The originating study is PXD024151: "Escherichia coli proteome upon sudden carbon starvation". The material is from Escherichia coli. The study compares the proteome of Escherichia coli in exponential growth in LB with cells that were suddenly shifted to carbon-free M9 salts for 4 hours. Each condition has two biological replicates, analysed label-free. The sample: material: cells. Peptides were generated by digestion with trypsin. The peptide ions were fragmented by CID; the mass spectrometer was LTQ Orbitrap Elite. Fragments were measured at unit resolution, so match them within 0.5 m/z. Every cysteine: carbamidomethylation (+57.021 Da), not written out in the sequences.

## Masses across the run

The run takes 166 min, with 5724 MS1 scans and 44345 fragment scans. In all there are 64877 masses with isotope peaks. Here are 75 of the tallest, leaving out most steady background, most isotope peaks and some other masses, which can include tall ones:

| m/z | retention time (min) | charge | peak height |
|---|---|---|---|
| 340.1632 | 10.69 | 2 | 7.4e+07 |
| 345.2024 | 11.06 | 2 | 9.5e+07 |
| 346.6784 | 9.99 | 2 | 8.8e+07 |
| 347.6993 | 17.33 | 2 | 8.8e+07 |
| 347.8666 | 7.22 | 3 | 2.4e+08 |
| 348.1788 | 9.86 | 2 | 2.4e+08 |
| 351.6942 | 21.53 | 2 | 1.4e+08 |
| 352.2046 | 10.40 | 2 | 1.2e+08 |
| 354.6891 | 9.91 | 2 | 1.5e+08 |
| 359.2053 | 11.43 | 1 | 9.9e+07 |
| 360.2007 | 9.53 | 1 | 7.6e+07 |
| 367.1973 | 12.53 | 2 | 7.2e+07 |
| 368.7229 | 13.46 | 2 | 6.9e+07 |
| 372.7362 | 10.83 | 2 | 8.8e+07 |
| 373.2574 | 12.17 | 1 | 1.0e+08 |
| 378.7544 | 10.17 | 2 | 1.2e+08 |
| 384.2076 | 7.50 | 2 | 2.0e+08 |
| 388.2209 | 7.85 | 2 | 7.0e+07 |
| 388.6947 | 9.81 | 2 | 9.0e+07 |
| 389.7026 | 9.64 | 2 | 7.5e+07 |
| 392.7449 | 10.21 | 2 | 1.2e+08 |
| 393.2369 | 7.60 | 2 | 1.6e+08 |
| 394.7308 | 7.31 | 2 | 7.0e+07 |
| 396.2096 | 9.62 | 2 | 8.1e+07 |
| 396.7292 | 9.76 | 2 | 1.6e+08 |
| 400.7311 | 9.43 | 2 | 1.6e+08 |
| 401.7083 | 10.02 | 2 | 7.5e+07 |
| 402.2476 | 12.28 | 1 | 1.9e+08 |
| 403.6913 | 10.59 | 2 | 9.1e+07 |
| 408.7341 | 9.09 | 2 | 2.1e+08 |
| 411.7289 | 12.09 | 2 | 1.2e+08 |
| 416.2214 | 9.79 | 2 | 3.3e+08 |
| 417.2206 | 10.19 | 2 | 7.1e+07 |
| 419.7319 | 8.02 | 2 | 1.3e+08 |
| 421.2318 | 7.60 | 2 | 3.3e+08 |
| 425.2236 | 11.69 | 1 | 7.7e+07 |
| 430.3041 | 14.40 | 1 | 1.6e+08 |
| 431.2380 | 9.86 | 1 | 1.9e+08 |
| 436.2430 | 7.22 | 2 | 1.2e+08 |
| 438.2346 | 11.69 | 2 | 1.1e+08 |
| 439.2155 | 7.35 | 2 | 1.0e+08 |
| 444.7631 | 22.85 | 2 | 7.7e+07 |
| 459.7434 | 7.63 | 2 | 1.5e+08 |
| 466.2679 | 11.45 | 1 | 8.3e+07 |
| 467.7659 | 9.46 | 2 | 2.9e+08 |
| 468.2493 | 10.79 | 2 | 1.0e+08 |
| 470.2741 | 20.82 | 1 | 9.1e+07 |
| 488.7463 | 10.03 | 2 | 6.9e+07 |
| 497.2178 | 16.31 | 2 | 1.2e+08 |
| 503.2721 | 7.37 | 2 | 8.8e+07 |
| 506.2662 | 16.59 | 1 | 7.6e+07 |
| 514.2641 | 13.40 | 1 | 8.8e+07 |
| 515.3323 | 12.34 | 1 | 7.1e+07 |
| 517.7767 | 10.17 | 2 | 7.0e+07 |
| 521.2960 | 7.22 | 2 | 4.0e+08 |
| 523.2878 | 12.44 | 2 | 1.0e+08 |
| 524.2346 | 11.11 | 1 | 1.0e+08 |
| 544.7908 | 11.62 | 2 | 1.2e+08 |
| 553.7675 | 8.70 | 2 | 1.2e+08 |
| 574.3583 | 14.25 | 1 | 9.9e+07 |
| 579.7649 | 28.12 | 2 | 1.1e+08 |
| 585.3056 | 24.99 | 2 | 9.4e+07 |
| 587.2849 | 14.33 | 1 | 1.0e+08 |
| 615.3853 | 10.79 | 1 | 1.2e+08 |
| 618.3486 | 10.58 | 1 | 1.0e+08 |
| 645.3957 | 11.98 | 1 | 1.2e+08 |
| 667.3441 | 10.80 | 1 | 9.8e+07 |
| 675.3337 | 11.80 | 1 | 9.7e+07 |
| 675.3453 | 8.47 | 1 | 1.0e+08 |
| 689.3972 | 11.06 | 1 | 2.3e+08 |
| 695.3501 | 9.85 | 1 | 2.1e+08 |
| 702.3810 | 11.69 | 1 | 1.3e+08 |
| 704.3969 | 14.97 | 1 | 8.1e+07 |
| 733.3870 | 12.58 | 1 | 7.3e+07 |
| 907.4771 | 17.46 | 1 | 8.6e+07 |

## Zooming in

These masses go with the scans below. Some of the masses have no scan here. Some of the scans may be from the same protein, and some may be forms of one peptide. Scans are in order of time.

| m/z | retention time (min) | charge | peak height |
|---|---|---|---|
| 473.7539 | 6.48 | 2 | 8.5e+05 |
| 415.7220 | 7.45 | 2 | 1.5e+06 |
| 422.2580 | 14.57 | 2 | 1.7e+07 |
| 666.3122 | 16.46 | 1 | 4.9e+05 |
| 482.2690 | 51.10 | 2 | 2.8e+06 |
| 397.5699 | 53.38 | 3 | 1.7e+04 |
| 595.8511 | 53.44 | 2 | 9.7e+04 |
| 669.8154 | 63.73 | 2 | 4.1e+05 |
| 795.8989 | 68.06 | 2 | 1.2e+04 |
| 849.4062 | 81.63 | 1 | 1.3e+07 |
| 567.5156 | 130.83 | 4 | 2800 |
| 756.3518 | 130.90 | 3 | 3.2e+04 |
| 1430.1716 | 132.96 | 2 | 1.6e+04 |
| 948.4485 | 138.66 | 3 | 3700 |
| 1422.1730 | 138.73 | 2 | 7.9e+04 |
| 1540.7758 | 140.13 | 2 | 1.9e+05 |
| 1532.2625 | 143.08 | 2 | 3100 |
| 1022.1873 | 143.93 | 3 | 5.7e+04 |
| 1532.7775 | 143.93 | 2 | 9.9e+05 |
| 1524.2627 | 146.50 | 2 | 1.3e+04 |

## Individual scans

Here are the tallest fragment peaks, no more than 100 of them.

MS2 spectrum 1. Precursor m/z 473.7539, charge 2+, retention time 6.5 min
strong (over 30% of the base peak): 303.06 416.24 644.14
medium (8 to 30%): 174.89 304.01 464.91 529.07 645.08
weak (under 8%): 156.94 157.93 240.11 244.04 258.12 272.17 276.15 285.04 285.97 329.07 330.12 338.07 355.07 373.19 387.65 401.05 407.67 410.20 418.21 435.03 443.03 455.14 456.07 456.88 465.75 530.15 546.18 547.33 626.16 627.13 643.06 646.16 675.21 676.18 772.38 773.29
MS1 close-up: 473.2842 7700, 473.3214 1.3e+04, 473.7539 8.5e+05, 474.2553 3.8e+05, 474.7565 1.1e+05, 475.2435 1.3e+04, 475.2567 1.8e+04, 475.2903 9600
Assigned peaks: 174.89 [y1]; 272.17 [b3]; 285.04 [y2-H2O]; 303.06 [y2]; 329.07 [y5-H2O^2]; 387.65 [y6^2]; 416.24 [y7^2]; 418.21 [y3]; 464.91 [precursor-H2O^2]; 529.07 [b5]; 530.15 [b5+i]; 546.18 [y4]; 626.16 [b6-H2O]; 644.14 [b6]; 645.08 [b6+i]; 675.21 [y5]; 676.18 [y5+i]; 772.38 [b7]; 773.29 [b7+i]
Shortlist:
1) DGVEKDKR | 99%

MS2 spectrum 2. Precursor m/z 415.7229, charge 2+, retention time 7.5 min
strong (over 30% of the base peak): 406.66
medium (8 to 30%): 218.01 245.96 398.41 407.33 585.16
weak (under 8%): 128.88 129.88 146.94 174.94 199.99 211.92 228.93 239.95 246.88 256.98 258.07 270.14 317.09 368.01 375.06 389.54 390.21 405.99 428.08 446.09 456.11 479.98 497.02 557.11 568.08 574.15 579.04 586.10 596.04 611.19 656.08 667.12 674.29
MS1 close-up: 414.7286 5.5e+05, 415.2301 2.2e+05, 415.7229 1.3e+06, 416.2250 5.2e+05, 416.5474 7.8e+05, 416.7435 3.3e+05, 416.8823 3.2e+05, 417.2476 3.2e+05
Assigned peaks: 128.88 [y1-H2O]; 146.94 [y1]; 218.01 [y2]; 239.95 [b2-NH3]; 317.09 [y3]; 368.01 [b3-NH3]; 406.66 [precursor-H2O^2]; 407.33 [precursor-NH3^2]; 446.09 [y4]; 497.02 [b4-NH3]; 557.11 [y5-NH3]; 574.15 [y5]; 585.16 [a5]; 596.04 [b5-NH3]; 667.12 [b6-NH3]
Shortlist:
1) QQQEVAK | 99%

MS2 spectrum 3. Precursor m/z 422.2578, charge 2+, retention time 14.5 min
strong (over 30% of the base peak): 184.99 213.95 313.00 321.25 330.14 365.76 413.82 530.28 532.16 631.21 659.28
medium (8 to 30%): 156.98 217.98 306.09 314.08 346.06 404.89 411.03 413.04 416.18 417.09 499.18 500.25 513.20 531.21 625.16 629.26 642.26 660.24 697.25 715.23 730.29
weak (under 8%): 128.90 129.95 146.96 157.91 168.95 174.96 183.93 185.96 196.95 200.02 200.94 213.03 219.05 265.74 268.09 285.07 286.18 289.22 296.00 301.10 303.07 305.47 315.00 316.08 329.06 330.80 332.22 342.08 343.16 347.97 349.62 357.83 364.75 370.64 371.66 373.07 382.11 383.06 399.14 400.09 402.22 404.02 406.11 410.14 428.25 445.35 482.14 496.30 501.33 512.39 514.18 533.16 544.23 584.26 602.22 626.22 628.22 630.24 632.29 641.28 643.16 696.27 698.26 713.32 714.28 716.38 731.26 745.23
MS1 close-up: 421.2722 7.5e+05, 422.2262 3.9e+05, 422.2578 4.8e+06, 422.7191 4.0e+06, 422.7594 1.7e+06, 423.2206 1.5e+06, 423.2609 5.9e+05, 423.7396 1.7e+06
Assigned peaks: 146.96 [y1]; 156.98 [a2]; 184.99 [b2]; 285.07 [y2-H2O]; 296.00 [b3-H2O]; 303.07 [y2]; 314.08 [b3]; 330.14 [y5^2]; 365.76 [y6^2]; 399.14 [y3-NH3]; 410.14 [b4-H2O]; 411.03 [b4-NH3]; 413.04 [precursor-H2O^2]; 416.18 [y3]; 513.20 [y4-NH3 or a5]; 530.28 [y4]; 531.21 [y4+i]; 641.28 [y5-H2O]; 642.26 [y5-NH3]; 643.16 [y5-NH3+i]; 659.28 [y5]; 660.24 [y5+i]; 697.25 [b6]; 698.26 [b6+i]; 713.32 [y6-NH3]; 714.28 [y6-NH3+i]; 730.29 [y6]; 731.26 [y6+i]
Shortlist:
1) LAENLRK | 99%

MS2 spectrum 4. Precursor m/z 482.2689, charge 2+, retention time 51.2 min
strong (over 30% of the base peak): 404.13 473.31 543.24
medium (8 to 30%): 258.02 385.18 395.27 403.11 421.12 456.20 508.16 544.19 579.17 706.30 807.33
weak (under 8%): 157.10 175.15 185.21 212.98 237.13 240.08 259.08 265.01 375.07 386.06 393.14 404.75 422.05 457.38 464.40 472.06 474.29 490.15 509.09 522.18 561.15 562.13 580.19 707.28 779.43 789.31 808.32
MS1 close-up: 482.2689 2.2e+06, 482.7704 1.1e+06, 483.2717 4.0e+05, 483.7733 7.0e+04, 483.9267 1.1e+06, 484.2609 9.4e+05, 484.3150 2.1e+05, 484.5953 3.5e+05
Assigned peaks: 240.08 [b3-H2O]; 258.02 [b3]; 385.18 [y3]; 386.06 [y3+i]; 393.14 [a4]; 395.27 [y7-H2O^2]; 403.11 [b4-H2O]; 404.13 [y7^2]; 421.12 [b4]; 422.05 [b4+i]; 456.20 [y4]; 457.38 [y4+i]; 473.31 [precursor-H2O^2]; 490.15 [b5-H2O]; 508.16 [b5]; 509.09 [b5+i]; 543.24 [y5]; 544.19 [y5+i]; 561.15 [b6-H2O]; 562.13 [b6-H2O+i]; 579.17 [b6]; 580.19 [b6+i]; 706.30 [y6]; 707.28 [y6+i]; 807.33 [y7]; 808.32 [y7+i]
Shortlist:
1) GVTYSAPLR | 99%

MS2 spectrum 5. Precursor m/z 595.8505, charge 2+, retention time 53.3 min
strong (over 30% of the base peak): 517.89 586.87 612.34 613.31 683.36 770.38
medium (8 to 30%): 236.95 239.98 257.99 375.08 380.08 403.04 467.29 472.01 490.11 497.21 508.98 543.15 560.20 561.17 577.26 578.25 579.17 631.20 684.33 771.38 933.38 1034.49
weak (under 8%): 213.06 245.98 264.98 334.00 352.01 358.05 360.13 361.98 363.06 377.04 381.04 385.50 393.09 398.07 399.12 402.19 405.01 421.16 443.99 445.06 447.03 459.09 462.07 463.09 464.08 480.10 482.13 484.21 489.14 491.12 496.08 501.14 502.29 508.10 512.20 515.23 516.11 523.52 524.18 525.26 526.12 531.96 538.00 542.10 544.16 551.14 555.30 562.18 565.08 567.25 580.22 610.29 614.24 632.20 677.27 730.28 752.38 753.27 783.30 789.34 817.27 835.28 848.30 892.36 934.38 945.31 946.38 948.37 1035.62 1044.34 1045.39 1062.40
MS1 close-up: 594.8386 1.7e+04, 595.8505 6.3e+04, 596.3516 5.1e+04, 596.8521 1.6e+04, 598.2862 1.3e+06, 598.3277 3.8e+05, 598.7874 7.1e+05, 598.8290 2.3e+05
Compared with scan 4, this peptide measures about 227.16 Da heavier. The peaks in common include scan 4's b3, b4 and b5. Shifted by that mass: scan 4's y3 to 612.34 (y5 here), y4 to 683.36 (y6 here), y5 to 770.38 (y7 here), y6 to 933.38 (y8 here), y7 to 1034.49 (y9 here).
Assigned peaks: 239.98 [b3-H2O]; 257.99 [b3]; 393.09 [a4]; 402.19 [y3]; 403.04 [b4-H2O]; 421.16 [b4]; 467.29 [y8^2]; 490.11 [b5-H2O]; 491.12 [b5-H2O+i]; 497.21 [y4-H2O]; 508.10 [b5]; 515.23 [y4]; 517.89 [y9^2]; 561.17 [b6-H2O]; 562.18 [b6-H2O+i]; 586.87 [precursor-H2O^2]; 612.34 [y5]; 613.31 [y5+i]; 683.36 [y6]; 684.33 [y6+i]; 752.38 [y7-H2O]; 770.38 [y7]; 771.38 [y7+i]; 789.34 [b8]; 933.38 [y8]; 934.38 [y8+i]; 1034.49 [y9]; 1035.62 [y9+i]
Shortlist:
1) GVTYSAPLRVK | 99%

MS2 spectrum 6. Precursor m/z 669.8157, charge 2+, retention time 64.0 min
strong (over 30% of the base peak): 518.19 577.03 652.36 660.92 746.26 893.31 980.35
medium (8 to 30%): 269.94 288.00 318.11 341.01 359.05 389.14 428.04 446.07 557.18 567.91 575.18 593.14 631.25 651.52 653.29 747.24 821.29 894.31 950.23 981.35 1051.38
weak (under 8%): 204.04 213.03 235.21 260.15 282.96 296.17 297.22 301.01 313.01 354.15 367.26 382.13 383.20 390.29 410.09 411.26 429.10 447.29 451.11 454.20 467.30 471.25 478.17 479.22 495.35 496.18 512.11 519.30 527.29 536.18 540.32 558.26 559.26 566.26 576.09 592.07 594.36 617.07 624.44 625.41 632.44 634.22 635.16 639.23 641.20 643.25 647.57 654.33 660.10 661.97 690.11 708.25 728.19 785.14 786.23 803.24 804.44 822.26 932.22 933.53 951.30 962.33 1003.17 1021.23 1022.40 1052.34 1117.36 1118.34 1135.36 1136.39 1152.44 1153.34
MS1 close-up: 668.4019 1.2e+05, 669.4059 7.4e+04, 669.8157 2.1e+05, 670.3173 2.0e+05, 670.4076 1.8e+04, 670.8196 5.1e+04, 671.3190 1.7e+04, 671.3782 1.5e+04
Assigned peaks: 204.04 [y2]; 269.94 [b3-H2O]; 288.00 [b3]; 301.01 [y3-NH3]; 318.11 [y3]; 341.01 [b4-H2O]; 359.05 [b4]; 389.14 [y4]; 390.29 [y4+i]; 428.04 [b5-H2O]; 446.07 [b5]; 518.19 [y5]; 519.30 [y5+i]; 567.91 [y11-H2O^2]; 575.18 [b6-H2O]; 576.09 [b6-H2O+i]; 577.03 [y11^2]; 593.14 [b6]; 631.25 [y6]; 632.44 [y6+i]; 641.20 [y12^2]; 660.92 [precursor-H2O^2]; 690.11 [b7-H2O]; 708.25 [b7]; 746.26 [y7]; 747.24 [y7+i]; 803.24 [b8-H2O]; 821.29 [b8]; 822.26 [b8+i]; 893.31 [y8]; 894.31 [y8+i]; 932.22 [b9-H2O]; 950.23 [b9]; 951.30 [b9+i]; 962.33 [y9-H2O]; 980.35 [y9]; 981.35 [y9+i]; 1051.38 [y10]; 1052.34 [y10+i]; 1117.36 [b11-H2O]; 1118.34 [b11-NH3]; 1135.36 [b11]; 1136.39 [b11+i]; 1152.44 [y11]; 1153.34 [y11+i]
Shortlist:
1) GETASFDIEANGK | 99%

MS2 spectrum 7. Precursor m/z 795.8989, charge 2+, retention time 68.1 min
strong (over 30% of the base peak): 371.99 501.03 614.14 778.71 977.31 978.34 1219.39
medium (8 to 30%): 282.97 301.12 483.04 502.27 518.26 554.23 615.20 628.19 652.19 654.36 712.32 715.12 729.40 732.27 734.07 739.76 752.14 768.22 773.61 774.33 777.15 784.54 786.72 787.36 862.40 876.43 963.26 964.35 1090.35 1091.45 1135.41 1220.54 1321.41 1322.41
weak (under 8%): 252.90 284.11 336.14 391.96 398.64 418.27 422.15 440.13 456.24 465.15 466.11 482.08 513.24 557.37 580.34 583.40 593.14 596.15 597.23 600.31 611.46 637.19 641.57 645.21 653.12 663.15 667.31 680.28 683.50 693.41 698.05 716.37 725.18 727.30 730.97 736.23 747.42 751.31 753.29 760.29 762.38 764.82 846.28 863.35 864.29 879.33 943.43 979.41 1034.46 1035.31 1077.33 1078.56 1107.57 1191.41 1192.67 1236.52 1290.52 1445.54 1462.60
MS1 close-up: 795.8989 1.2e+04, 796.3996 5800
Assigned peaks: 282.97 [y3-H2O]; 301.12 [y3]; 371.99 [y4]; 482.08 [y9^2]; 483.04 [y5-H2O]; 501.03 [y5]; 596.15 [y6-H2O]; 614.14 [y6]; 615.20 [y6+i]; 628.19 [b6]; 652.19 [y13-H2O^2]; 715.12 [b7]; 786.72 [precursor-H2O^2]; 862.40 [b8]; 876.43 [y8]; 963.26 [y9]; 964.35 [y9+i]; 977.31 [b9]; 978.34 [b9+i]; 1034.46 [y10]; 1035.31 [y10+i]; 1090.35 [b10]; 1135.41 [y11]; 1191.41 [a11]; 1219.39 [b11]; 1220.54 [b11+i]; 1290.52 [b12]; 1321.41 [y13]; 1322.41 [y13+i]
Shortlist:
1) LRGETASFDIEAN[-17.0265]GK | 75%

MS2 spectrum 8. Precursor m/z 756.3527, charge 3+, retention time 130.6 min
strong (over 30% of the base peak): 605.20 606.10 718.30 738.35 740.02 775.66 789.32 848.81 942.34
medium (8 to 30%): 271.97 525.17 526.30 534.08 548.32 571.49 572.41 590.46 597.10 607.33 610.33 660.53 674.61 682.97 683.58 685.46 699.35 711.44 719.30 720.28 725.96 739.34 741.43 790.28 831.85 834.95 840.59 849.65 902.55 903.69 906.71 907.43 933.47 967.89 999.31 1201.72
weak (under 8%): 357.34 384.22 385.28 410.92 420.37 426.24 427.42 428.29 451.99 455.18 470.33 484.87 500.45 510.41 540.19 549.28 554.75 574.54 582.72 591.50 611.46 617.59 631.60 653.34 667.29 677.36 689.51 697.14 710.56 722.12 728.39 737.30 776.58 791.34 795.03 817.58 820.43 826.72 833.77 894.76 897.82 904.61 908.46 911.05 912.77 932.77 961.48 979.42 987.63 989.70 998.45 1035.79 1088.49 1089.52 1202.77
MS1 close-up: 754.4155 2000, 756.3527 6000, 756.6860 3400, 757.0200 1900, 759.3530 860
Assigned peaks: 271.97 [b3]; 385.28 [b4]; 534.08 [b11^2]; 548.32 [y4]; 549.28 [y4+i]; 590.46 [b12^2]; 605.20 [y5]; 606.10 [y5+i]; 683.58 [b14^2]; 718.30 [y6]; 719.30 [y6+i]; 728.39 [y13^2]; 740.02 [b15^2]; 775.66 [b16^2]; 789.32 [y7]; 790.28 [y7+i]; 820.43 [y15^2]; 831.85 [b17^2]; 848.81 [y16^2]; 902.55 [y8]; 903.69 [y8+i]; 906.71 [y17^2]; 942.34 [y18^2]; 998.45 [y19^2]; 1088.49 [y10]; 1201.72 [y11]; 1202.77 [y11+i]
Shortlist:
1) GDVLADGPSTDLGELALGQNMR, carrying a calcium ion in place of two protons (+37.947 Da) at an undetermined site | 90%

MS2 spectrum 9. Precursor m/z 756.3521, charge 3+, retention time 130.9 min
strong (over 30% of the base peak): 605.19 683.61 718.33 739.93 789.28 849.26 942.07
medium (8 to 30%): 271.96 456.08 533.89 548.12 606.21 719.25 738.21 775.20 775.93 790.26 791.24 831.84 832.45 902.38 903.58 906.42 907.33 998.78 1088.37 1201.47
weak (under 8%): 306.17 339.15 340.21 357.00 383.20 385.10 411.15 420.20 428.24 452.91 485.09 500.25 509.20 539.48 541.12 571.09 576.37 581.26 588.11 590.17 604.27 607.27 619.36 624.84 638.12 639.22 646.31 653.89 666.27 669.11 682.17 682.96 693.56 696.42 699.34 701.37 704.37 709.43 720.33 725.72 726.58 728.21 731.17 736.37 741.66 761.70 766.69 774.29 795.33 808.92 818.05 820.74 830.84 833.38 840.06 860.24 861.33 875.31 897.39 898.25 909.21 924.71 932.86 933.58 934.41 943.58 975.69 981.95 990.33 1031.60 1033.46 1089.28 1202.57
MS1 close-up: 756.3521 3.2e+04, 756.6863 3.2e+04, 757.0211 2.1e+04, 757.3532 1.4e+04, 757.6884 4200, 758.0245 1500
Same precursor as scan 8 and at about the same time. The peaks in common include that scan's y8, y10, y11, y13^2, y16^2, y17^2, y18^2 and y19^2.
Assigned peaks: 271.96 [b3]; 385.10 [b4]; 456.08 [b5]; 533.89 [b11^2]; 548.12 [y4]; 571.09 [b6]; 588.11 [y5-NH3]; 605.19 [y5]; 606.21 [y5+i]; 683.61 [b14^2]; 718.33 [y6]; 719.25 [y6+i]; 728.21 [y13^2]; 739.93 [b15^2]; 775.20 [b16^2]; 789.28 [y7]; 790.26 [y7+i]; 831.84 [b17^2]; 849.26 [y16^2]; 902.38 [y8]; 906.42 [y17^2]; 942.07 [y18^2]; 998.78 [y19^2]; 1088.37 [y10]; 1089.28 [y10+i]; 1201.47 [y11]; 1202.57 [y11+i]
Shortlist:
1) GDVLADGPSTDLGELALGQNMR and a calcium ion in place of two protons (+37.947 Da), position not fixed by the fragments | 90%

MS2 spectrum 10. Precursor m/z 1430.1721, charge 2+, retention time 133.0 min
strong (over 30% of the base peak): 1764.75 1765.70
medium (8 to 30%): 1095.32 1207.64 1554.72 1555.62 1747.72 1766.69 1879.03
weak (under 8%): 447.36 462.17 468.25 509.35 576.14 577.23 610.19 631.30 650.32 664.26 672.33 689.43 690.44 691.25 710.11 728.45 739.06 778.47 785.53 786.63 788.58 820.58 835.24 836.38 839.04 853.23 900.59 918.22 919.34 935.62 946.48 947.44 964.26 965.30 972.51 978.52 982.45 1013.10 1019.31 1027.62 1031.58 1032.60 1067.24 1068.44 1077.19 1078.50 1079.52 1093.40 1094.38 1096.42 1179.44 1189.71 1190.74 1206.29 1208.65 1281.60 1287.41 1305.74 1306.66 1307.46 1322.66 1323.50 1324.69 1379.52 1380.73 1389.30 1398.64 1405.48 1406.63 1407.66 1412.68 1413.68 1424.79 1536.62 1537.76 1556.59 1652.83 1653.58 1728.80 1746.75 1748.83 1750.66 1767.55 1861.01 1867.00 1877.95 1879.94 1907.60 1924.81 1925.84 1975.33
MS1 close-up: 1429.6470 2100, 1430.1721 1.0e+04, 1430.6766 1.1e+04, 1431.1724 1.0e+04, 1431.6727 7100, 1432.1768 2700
Assigned peaks: 462.17 [y4]; 576.14 [y5]; 577.23 [y5+i]; 631.30 [b5-H2O]; 689.43 [y6]; 690.44 [y6+i]; 788.58 [y7]; 836.38 [b7-NH3]; 853.23 [b7]; 935.62 [y8]; 964.26 [b8-H2O]; 982.45 [b8]; 1032.60 [y19^2]; 1078.50 [b9-NH3]; 1079.52 [b9-NH3+i]; 1093.40 [y10]; 1094.38 [y10+i]; 1095.32 [b9]; 1096.42 [b9+i]; 1207.64 [y11]; 1208.65 [y11+i]; 1322.66 [y12]; 1323.50 [y12+i]; 1406.63 [y13-NH3]; 1407.66 [y13-NH3+i]; 1536.62 [y14-H2O]; 1554.72 [y14]; 1555.62 [y14+i]; 1746.75 [y16-H2O]; 1747.72 [y16-NH3]; 1764.75 [y16]; 1765.70 [y16+i]; 1877.95 [y17]; 1879.03 [y17+i]
Shortlist:
1) EQEVYM[+15.9949]GEIPLMTDNGTFVINGTER | 99%

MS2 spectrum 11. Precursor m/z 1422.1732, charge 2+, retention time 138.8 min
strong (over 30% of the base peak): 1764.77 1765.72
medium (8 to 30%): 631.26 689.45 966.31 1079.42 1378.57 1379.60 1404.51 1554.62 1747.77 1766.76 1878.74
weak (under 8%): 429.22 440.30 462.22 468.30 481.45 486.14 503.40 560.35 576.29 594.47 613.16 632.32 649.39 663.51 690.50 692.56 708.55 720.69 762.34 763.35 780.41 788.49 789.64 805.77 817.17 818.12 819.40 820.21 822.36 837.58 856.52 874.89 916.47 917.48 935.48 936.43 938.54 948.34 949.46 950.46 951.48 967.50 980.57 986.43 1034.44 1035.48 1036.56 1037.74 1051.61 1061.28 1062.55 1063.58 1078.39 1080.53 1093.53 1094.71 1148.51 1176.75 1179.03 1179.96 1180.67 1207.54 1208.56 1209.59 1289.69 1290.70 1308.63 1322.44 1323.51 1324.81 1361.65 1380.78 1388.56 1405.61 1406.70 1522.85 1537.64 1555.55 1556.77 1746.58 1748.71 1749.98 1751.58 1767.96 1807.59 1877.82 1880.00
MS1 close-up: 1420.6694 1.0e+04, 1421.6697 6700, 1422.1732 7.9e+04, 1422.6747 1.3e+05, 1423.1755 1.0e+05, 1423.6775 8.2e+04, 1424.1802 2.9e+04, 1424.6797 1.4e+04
Relative to scan 10, the neutral mass is about 16.00 Da lighter. The peaks in common include that scan's y7, y8, y10, y11, y12, y14, y16 and y17. Moved by the same mass: that scan's b8 to 966.31, b9 to 1079.42.
Assigned peaks: 468.30 [b4-H2O]; 576.29 [y5]; 631.26 [b5-H2O]; 689.45 [y6]; 690.50 [y6+i]; 762.34 [b6-H2O]; 780.41 [b6]; 788.49 [y7]; 789.64 [y7+i]; 917.48 [y8-H2O]; 935.48 [y8]; 948.34 [b8-H2O]; 966.31 [b8]; 967.50 [b8+i]; 1061.28 [b9-H2O]; 1062.55 [b9-NH3]; 1063.58 [b9-NH3+i]; 1079.42 [b9]; 1080.53 [b9+i]; 1093.53 [y10]; 1094.71 [y10+i]; 1207.54 [y11]; 1289.69 [b11]; 1290.70 [b11+i]; 1322.44 [y12]; 1323.51 [y12+i]; 1554.62 [y14]; 1555.55 [y14+i]; 1747.77 [y16-NH3]; 1748.71 [y16-NH3+i]; 1764.77 [y16]; 1765.72 [y16+i]; 1877.82 [y17]
Shortlist:
1) EQEVYMGEIPLMTDNGTFVINGTER | 99%

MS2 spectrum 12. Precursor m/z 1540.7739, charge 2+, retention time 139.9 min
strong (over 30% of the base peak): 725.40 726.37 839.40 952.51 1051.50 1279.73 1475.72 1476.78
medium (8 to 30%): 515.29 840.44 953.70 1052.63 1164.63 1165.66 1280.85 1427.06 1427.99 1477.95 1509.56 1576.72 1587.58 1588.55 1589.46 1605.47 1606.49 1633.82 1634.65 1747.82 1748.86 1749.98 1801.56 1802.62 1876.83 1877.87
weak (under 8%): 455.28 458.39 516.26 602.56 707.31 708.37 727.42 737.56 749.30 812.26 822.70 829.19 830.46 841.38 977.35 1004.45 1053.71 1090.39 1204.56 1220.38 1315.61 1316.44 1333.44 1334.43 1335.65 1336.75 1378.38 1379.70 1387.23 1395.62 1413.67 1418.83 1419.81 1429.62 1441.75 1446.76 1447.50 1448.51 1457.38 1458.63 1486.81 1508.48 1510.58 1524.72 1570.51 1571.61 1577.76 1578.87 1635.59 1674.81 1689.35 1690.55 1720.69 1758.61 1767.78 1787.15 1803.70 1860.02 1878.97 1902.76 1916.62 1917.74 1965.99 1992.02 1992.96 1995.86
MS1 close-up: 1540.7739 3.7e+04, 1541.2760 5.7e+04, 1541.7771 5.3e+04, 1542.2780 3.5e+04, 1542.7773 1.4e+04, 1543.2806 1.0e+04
Assigned peaks: 515.29 [y5]; 516.26 [y5+i]; 707.31 [y7-H2O]; 725.40 [y7]; 726.37 [y7+i]; 812.26 [b7-NH3]; 829.19 [b7]; 839.40 [y8]; 840.44 [y8+i]; 952.51 [y9]; 953.70 [y9+i]; 1051.50 [y10]; 1052.63 [y10+i]; 1164.63 [y11]; 1165.66 [y11+i]; 1204.56 [b10]; 1279.73 [y12]; 1280.85 [y12+i]; 1315.61 [b11-H2O]; 1333.44 [b11]; 1334.43 [b11+i]; 1427.06 [y26^2]; 1429.62 [b12-H2O]; 1447.50 [b12]; 1475.72 [y14]; 1476.78 [y14+i]; 1576.72 [y15]; 1577.76 [y15+i]; 1587.58 [b14-H2O]; 1588.55 [b14-NH3]; 1605.47 [b14]; 1606.49 [b14+i]; 1633.82 [y16]; 1747.82 [y17]; 1748.86 [y17+i]; 1801.56 [b16]; 1876.83 [y18]; 1877.87 [y18+i]; 1916.62 [b17]; 1917.74 [b17+i]; 1992.02 [y19]; 1992.96 [y19+i]
Shortlist:
1) INPIEDM[+15.9949]PYDENGTPVDIVLNPLGVPSR | 99%

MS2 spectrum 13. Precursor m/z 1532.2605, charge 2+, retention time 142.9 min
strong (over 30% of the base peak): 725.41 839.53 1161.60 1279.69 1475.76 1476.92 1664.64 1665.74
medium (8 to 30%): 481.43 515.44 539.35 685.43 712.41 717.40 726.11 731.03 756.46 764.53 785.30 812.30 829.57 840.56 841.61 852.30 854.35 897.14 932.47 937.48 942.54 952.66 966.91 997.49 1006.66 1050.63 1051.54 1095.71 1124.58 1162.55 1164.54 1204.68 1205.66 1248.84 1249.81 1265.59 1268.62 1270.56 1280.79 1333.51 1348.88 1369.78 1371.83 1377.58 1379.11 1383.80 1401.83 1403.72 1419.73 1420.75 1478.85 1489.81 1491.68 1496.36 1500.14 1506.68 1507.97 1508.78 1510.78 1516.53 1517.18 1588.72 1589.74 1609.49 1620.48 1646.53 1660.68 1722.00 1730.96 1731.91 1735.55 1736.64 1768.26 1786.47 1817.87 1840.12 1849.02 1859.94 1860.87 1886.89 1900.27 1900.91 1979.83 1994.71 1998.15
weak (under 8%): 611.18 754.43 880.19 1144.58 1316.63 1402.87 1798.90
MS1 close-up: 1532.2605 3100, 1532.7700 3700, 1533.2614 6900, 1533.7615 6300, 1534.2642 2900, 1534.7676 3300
Against scan 12, this peptide measures about 17.03 Da lighter. Recurring here: scan 12's b11, y7, y8, y9, y10, y11, y12 and y14. Shifted by that mass: scan 12's b14 to 1588.72, y17 to 1730.96, y18 to 1859.94.
Assigned peaks: 539.35 [a5]; 611.18 [y6-NH3]; 725.41 [y7]; 812.30 [b7-NH3]; 839.53 [y8]; 840.56 [y8+i]; 952.66 [y9]; 1051.54 [y10]; 1164.54 [y11]; 1279.69 [y12]; 1280.79 [y12+i]; 1316.63 [b11-NH3]; 1333.51 [b11]; 1475.76 [y14]; 1476.92 [y14+i]; 1588.72 [b14]; 1589.74 [b14+i]; 1730.96 [y17]; 1731.91 [y17+i]; 1859.94 [y18]
Shortlist:
1) INPIEDM[+15.9949]PYDEN[-17.0265]GTPVDIVLNPLGVPSR | 70%

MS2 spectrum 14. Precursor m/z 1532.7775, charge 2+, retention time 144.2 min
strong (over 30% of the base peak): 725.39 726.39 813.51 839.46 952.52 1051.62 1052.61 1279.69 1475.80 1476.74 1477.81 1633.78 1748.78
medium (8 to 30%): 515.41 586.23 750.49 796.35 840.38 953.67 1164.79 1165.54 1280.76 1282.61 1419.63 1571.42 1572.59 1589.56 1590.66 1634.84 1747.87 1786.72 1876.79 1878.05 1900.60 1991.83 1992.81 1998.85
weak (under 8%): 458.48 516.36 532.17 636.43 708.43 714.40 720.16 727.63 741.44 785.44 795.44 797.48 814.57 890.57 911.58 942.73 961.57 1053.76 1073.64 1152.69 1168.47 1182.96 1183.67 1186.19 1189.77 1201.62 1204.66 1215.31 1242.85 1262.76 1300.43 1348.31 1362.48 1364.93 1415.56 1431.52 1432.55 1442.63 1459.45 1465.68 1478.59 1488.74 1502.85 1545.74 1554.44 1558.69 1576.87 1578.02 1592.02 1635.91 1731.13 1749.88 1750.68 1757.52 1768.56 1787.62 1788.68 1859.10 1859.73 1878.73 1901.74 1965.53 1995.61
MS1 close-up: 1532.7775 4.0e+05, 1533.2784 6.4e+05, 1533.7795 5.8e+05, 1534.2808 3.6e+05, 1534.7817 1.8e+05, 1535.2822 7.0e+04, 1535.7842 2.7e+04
Against scan 12, this peptide measures about 15.99 Da lighter. Shared peaks include that scan's y11, y12, y14, y15, y16, y17, y18 and y19. Moved by the same mass: scan 12's b7 to 813.51, b12 to 1431.52, b14 to 1589.56, b17 to 1900.60.
Assigned peaks: 515.41 [y5]; 516.36 [y5+i]; 708.43 [y7-NH3]; 725.39 [y7]; 726.39 [y7+i]; 785.44 [a7]; 795.44 [b7-H2O]; 796.35 [b7-NH3]; 797.48 [b7-NH3+i]; 813.51 [b7]; 814.57 [b7+i]; 839.46 [y8]; 840.38 [y8+i]; 952.52 [y9]; 953.67 [y9+i]; 1051.62 [y10]; 1052.61 [y10+i]; 1073.64 [b9]; 1164.79 [y11]; 1262.76 [y12-NH3]; 1279.69 [y12]; 1280.76 [y12+i]; 1300.43 [b11-NH3]; 1419.63 [y26^2]; 1431.52 [b12]; 1432.55 [b12+i]; 1475.80 [y14]; 1476.74 [y14+i]; 1488.74 [b13]; 1572.59 [b14-NH3]; 1576.87 [y15]; 1578.02 [y15+i]; 1589.56 [b14]; 1590.66 [b14+i]; 1633.78 [y16]; 1634.84 [y16+i]; 1747.87 [y17]; 1859.10 [y18-H2O]; 1876.79 [y18]; 1900.60 [b17]; 1901.74 [b17+i]; 1991.83 [y19]; 1992.81 [y19+i]
Shortlist:
1) INPIEDMPYDENGTPVDIVLNPLGVPSR | 99%

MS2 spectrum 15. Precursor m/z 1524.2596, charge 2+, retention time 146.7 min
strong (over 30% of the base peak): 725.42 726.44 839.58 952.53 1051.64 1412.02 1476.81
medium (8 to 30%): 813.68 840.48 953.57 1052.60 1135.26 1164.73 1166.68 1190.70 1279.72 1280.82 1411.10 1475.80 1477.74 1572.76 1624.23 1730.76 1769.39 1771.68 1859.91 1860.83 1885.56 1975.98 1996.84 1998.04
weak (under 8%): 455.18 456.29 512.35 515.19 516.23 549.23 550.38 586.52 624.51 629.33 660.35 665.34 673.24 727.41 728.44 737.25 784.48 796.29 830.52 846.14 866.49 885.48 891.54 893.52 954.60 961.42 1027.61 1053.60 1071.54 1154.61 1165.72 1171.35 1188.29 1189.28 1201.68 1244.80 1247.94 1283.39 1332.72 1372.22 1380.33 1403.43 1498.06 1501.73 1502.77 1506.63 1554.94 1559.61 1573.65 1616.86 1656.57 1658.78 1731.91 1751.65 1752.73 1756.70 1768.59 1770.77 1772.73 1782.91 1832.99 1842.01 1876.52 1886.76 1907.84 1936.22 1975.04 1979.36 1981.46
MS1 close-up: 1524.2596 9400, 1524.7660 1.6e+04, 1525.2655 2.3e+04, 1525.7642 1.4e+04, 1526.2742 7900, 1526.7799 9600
Assigned peaks: 515.19 [y5]; 549.23 [b5-H2O]; 550.38 [b5-NH3]; 665.34 [b6-NH3]; 725.42 [y7]; 726.44 [y7+i]; 796.29 [b7-NH3]; 839.58 [y8]; 840.48 [y8+i]; 893.52 [b8-NH3]; 952.53 [y9]; 953.57 [y9+i]; 1051.64 [y10]; 1052.60 [y10+i]; 1164.73 [y11]; 1165.72 [y11+i]; 1279.72 [y12]; 1280.82 [y12+i]; 1411.10 [y26^2]; 1475.80 [y14]; 1572.76 [b14]; 1573.65 [b14+i]; 1616.86 [y16-NH3]; 1730.76 [y17]; 1731.91 [y17+i]; 1751.65 [b16-NH3]; 1752.73 [b16-NH3+i]; 1842.01 [y18-H2O]; 1859.91 [y18]; 1860.83 [y18+i]; 1975.04 [y19]; 1996.84 [b18]
Shortlist:
1) INPIEDMPYDEN[-17.0265]GTPVDIVLNPLGVPSR | 30%

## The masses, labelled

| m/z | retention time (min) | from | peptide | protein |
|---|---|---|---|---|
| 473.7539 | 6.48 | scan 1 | DGVEKDKR | rpoB |
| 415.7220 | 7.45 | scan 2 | QQQEVAK | rpoB |
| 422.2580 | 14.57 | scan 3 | LAENLRK | rpoB |
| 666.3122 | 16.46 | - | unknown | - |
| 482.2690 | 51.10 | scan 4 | GVTYSAPLR | rpoB |
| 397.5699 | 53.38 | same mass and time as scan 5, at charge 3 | GVTYSAPLRVK | rpoB |
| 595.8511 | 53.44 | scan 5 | GVTYSAPLRVK | rpoB |
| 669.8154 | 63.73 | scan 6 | GETASFDIEANGK | rpoB |
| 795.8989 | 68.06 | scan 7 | LRGETASFDIEAN[-17.0265]GK (uncertain) | rpoB, if the peptide is right |
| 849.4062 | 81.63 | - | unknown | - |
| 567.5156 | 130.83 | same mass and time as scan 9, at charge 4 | GDVLADGPSTDLGELALGQNMR + a calcium ion in place of two protons (+37.947 Da) (site open) | rpoB |
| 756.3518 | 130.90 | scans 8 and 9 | GDVLADGPSTDLGELALGQNMR + a calcium ion in place of two protons (+37.947 Da) (site open) | rpoB |
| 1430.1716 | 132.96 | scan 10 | EQEVYM[+15.9949]GEIPLMTDNGTFVINGTER | rpoB |
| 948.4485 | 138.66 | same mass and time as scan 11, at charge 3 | EQEVYMGEIPLMTDNGTFVINGTER | rpoB |
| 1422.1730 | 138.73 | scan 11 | EQEVYMGEIPLMTDNGTFVINGTER | rpoB |
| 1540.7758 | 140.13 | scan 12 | INPIEDM[+15.9949]PYDENGTPVDIVLNPLGVPSR | rpoB |
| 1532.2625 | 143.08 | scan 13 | INPIEDM[+15.9949]PYDEN[-17.0265]GTPVDIVLNPLGVPSR (uncertain) | rpoB, if the peptide is right |
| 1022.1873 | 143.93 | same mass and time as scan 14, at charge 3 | INPIEDMPYDENGTPVDIVLNPLGVPSR | rpoB |
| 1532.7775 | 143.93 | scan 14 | INPIEDMPYDENGTPVDIVLNPLGVPSR | rpoB |
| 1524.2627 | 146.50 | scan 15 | INPIEDMPYDEN[-17.0265]GTPVDIVLNPLGVPSR (only a guess) | rpoB, if the peptide is right |

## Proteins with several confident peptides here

- Scans 1, 2, 3, 4, 5, 6, 8, 9, 10, 11, 12 and 14: 9 peptides of DNA-directed RNA polymerase subunit beta (rpoB, P0A8V4). These scans cover residues 89-99, 119-143, 248-260, 780-801, 937-944, 1079-1106, 1134-1140 and 1172-1178 of its 1342 residues. Scans 7, 13 and 15 may belong here too.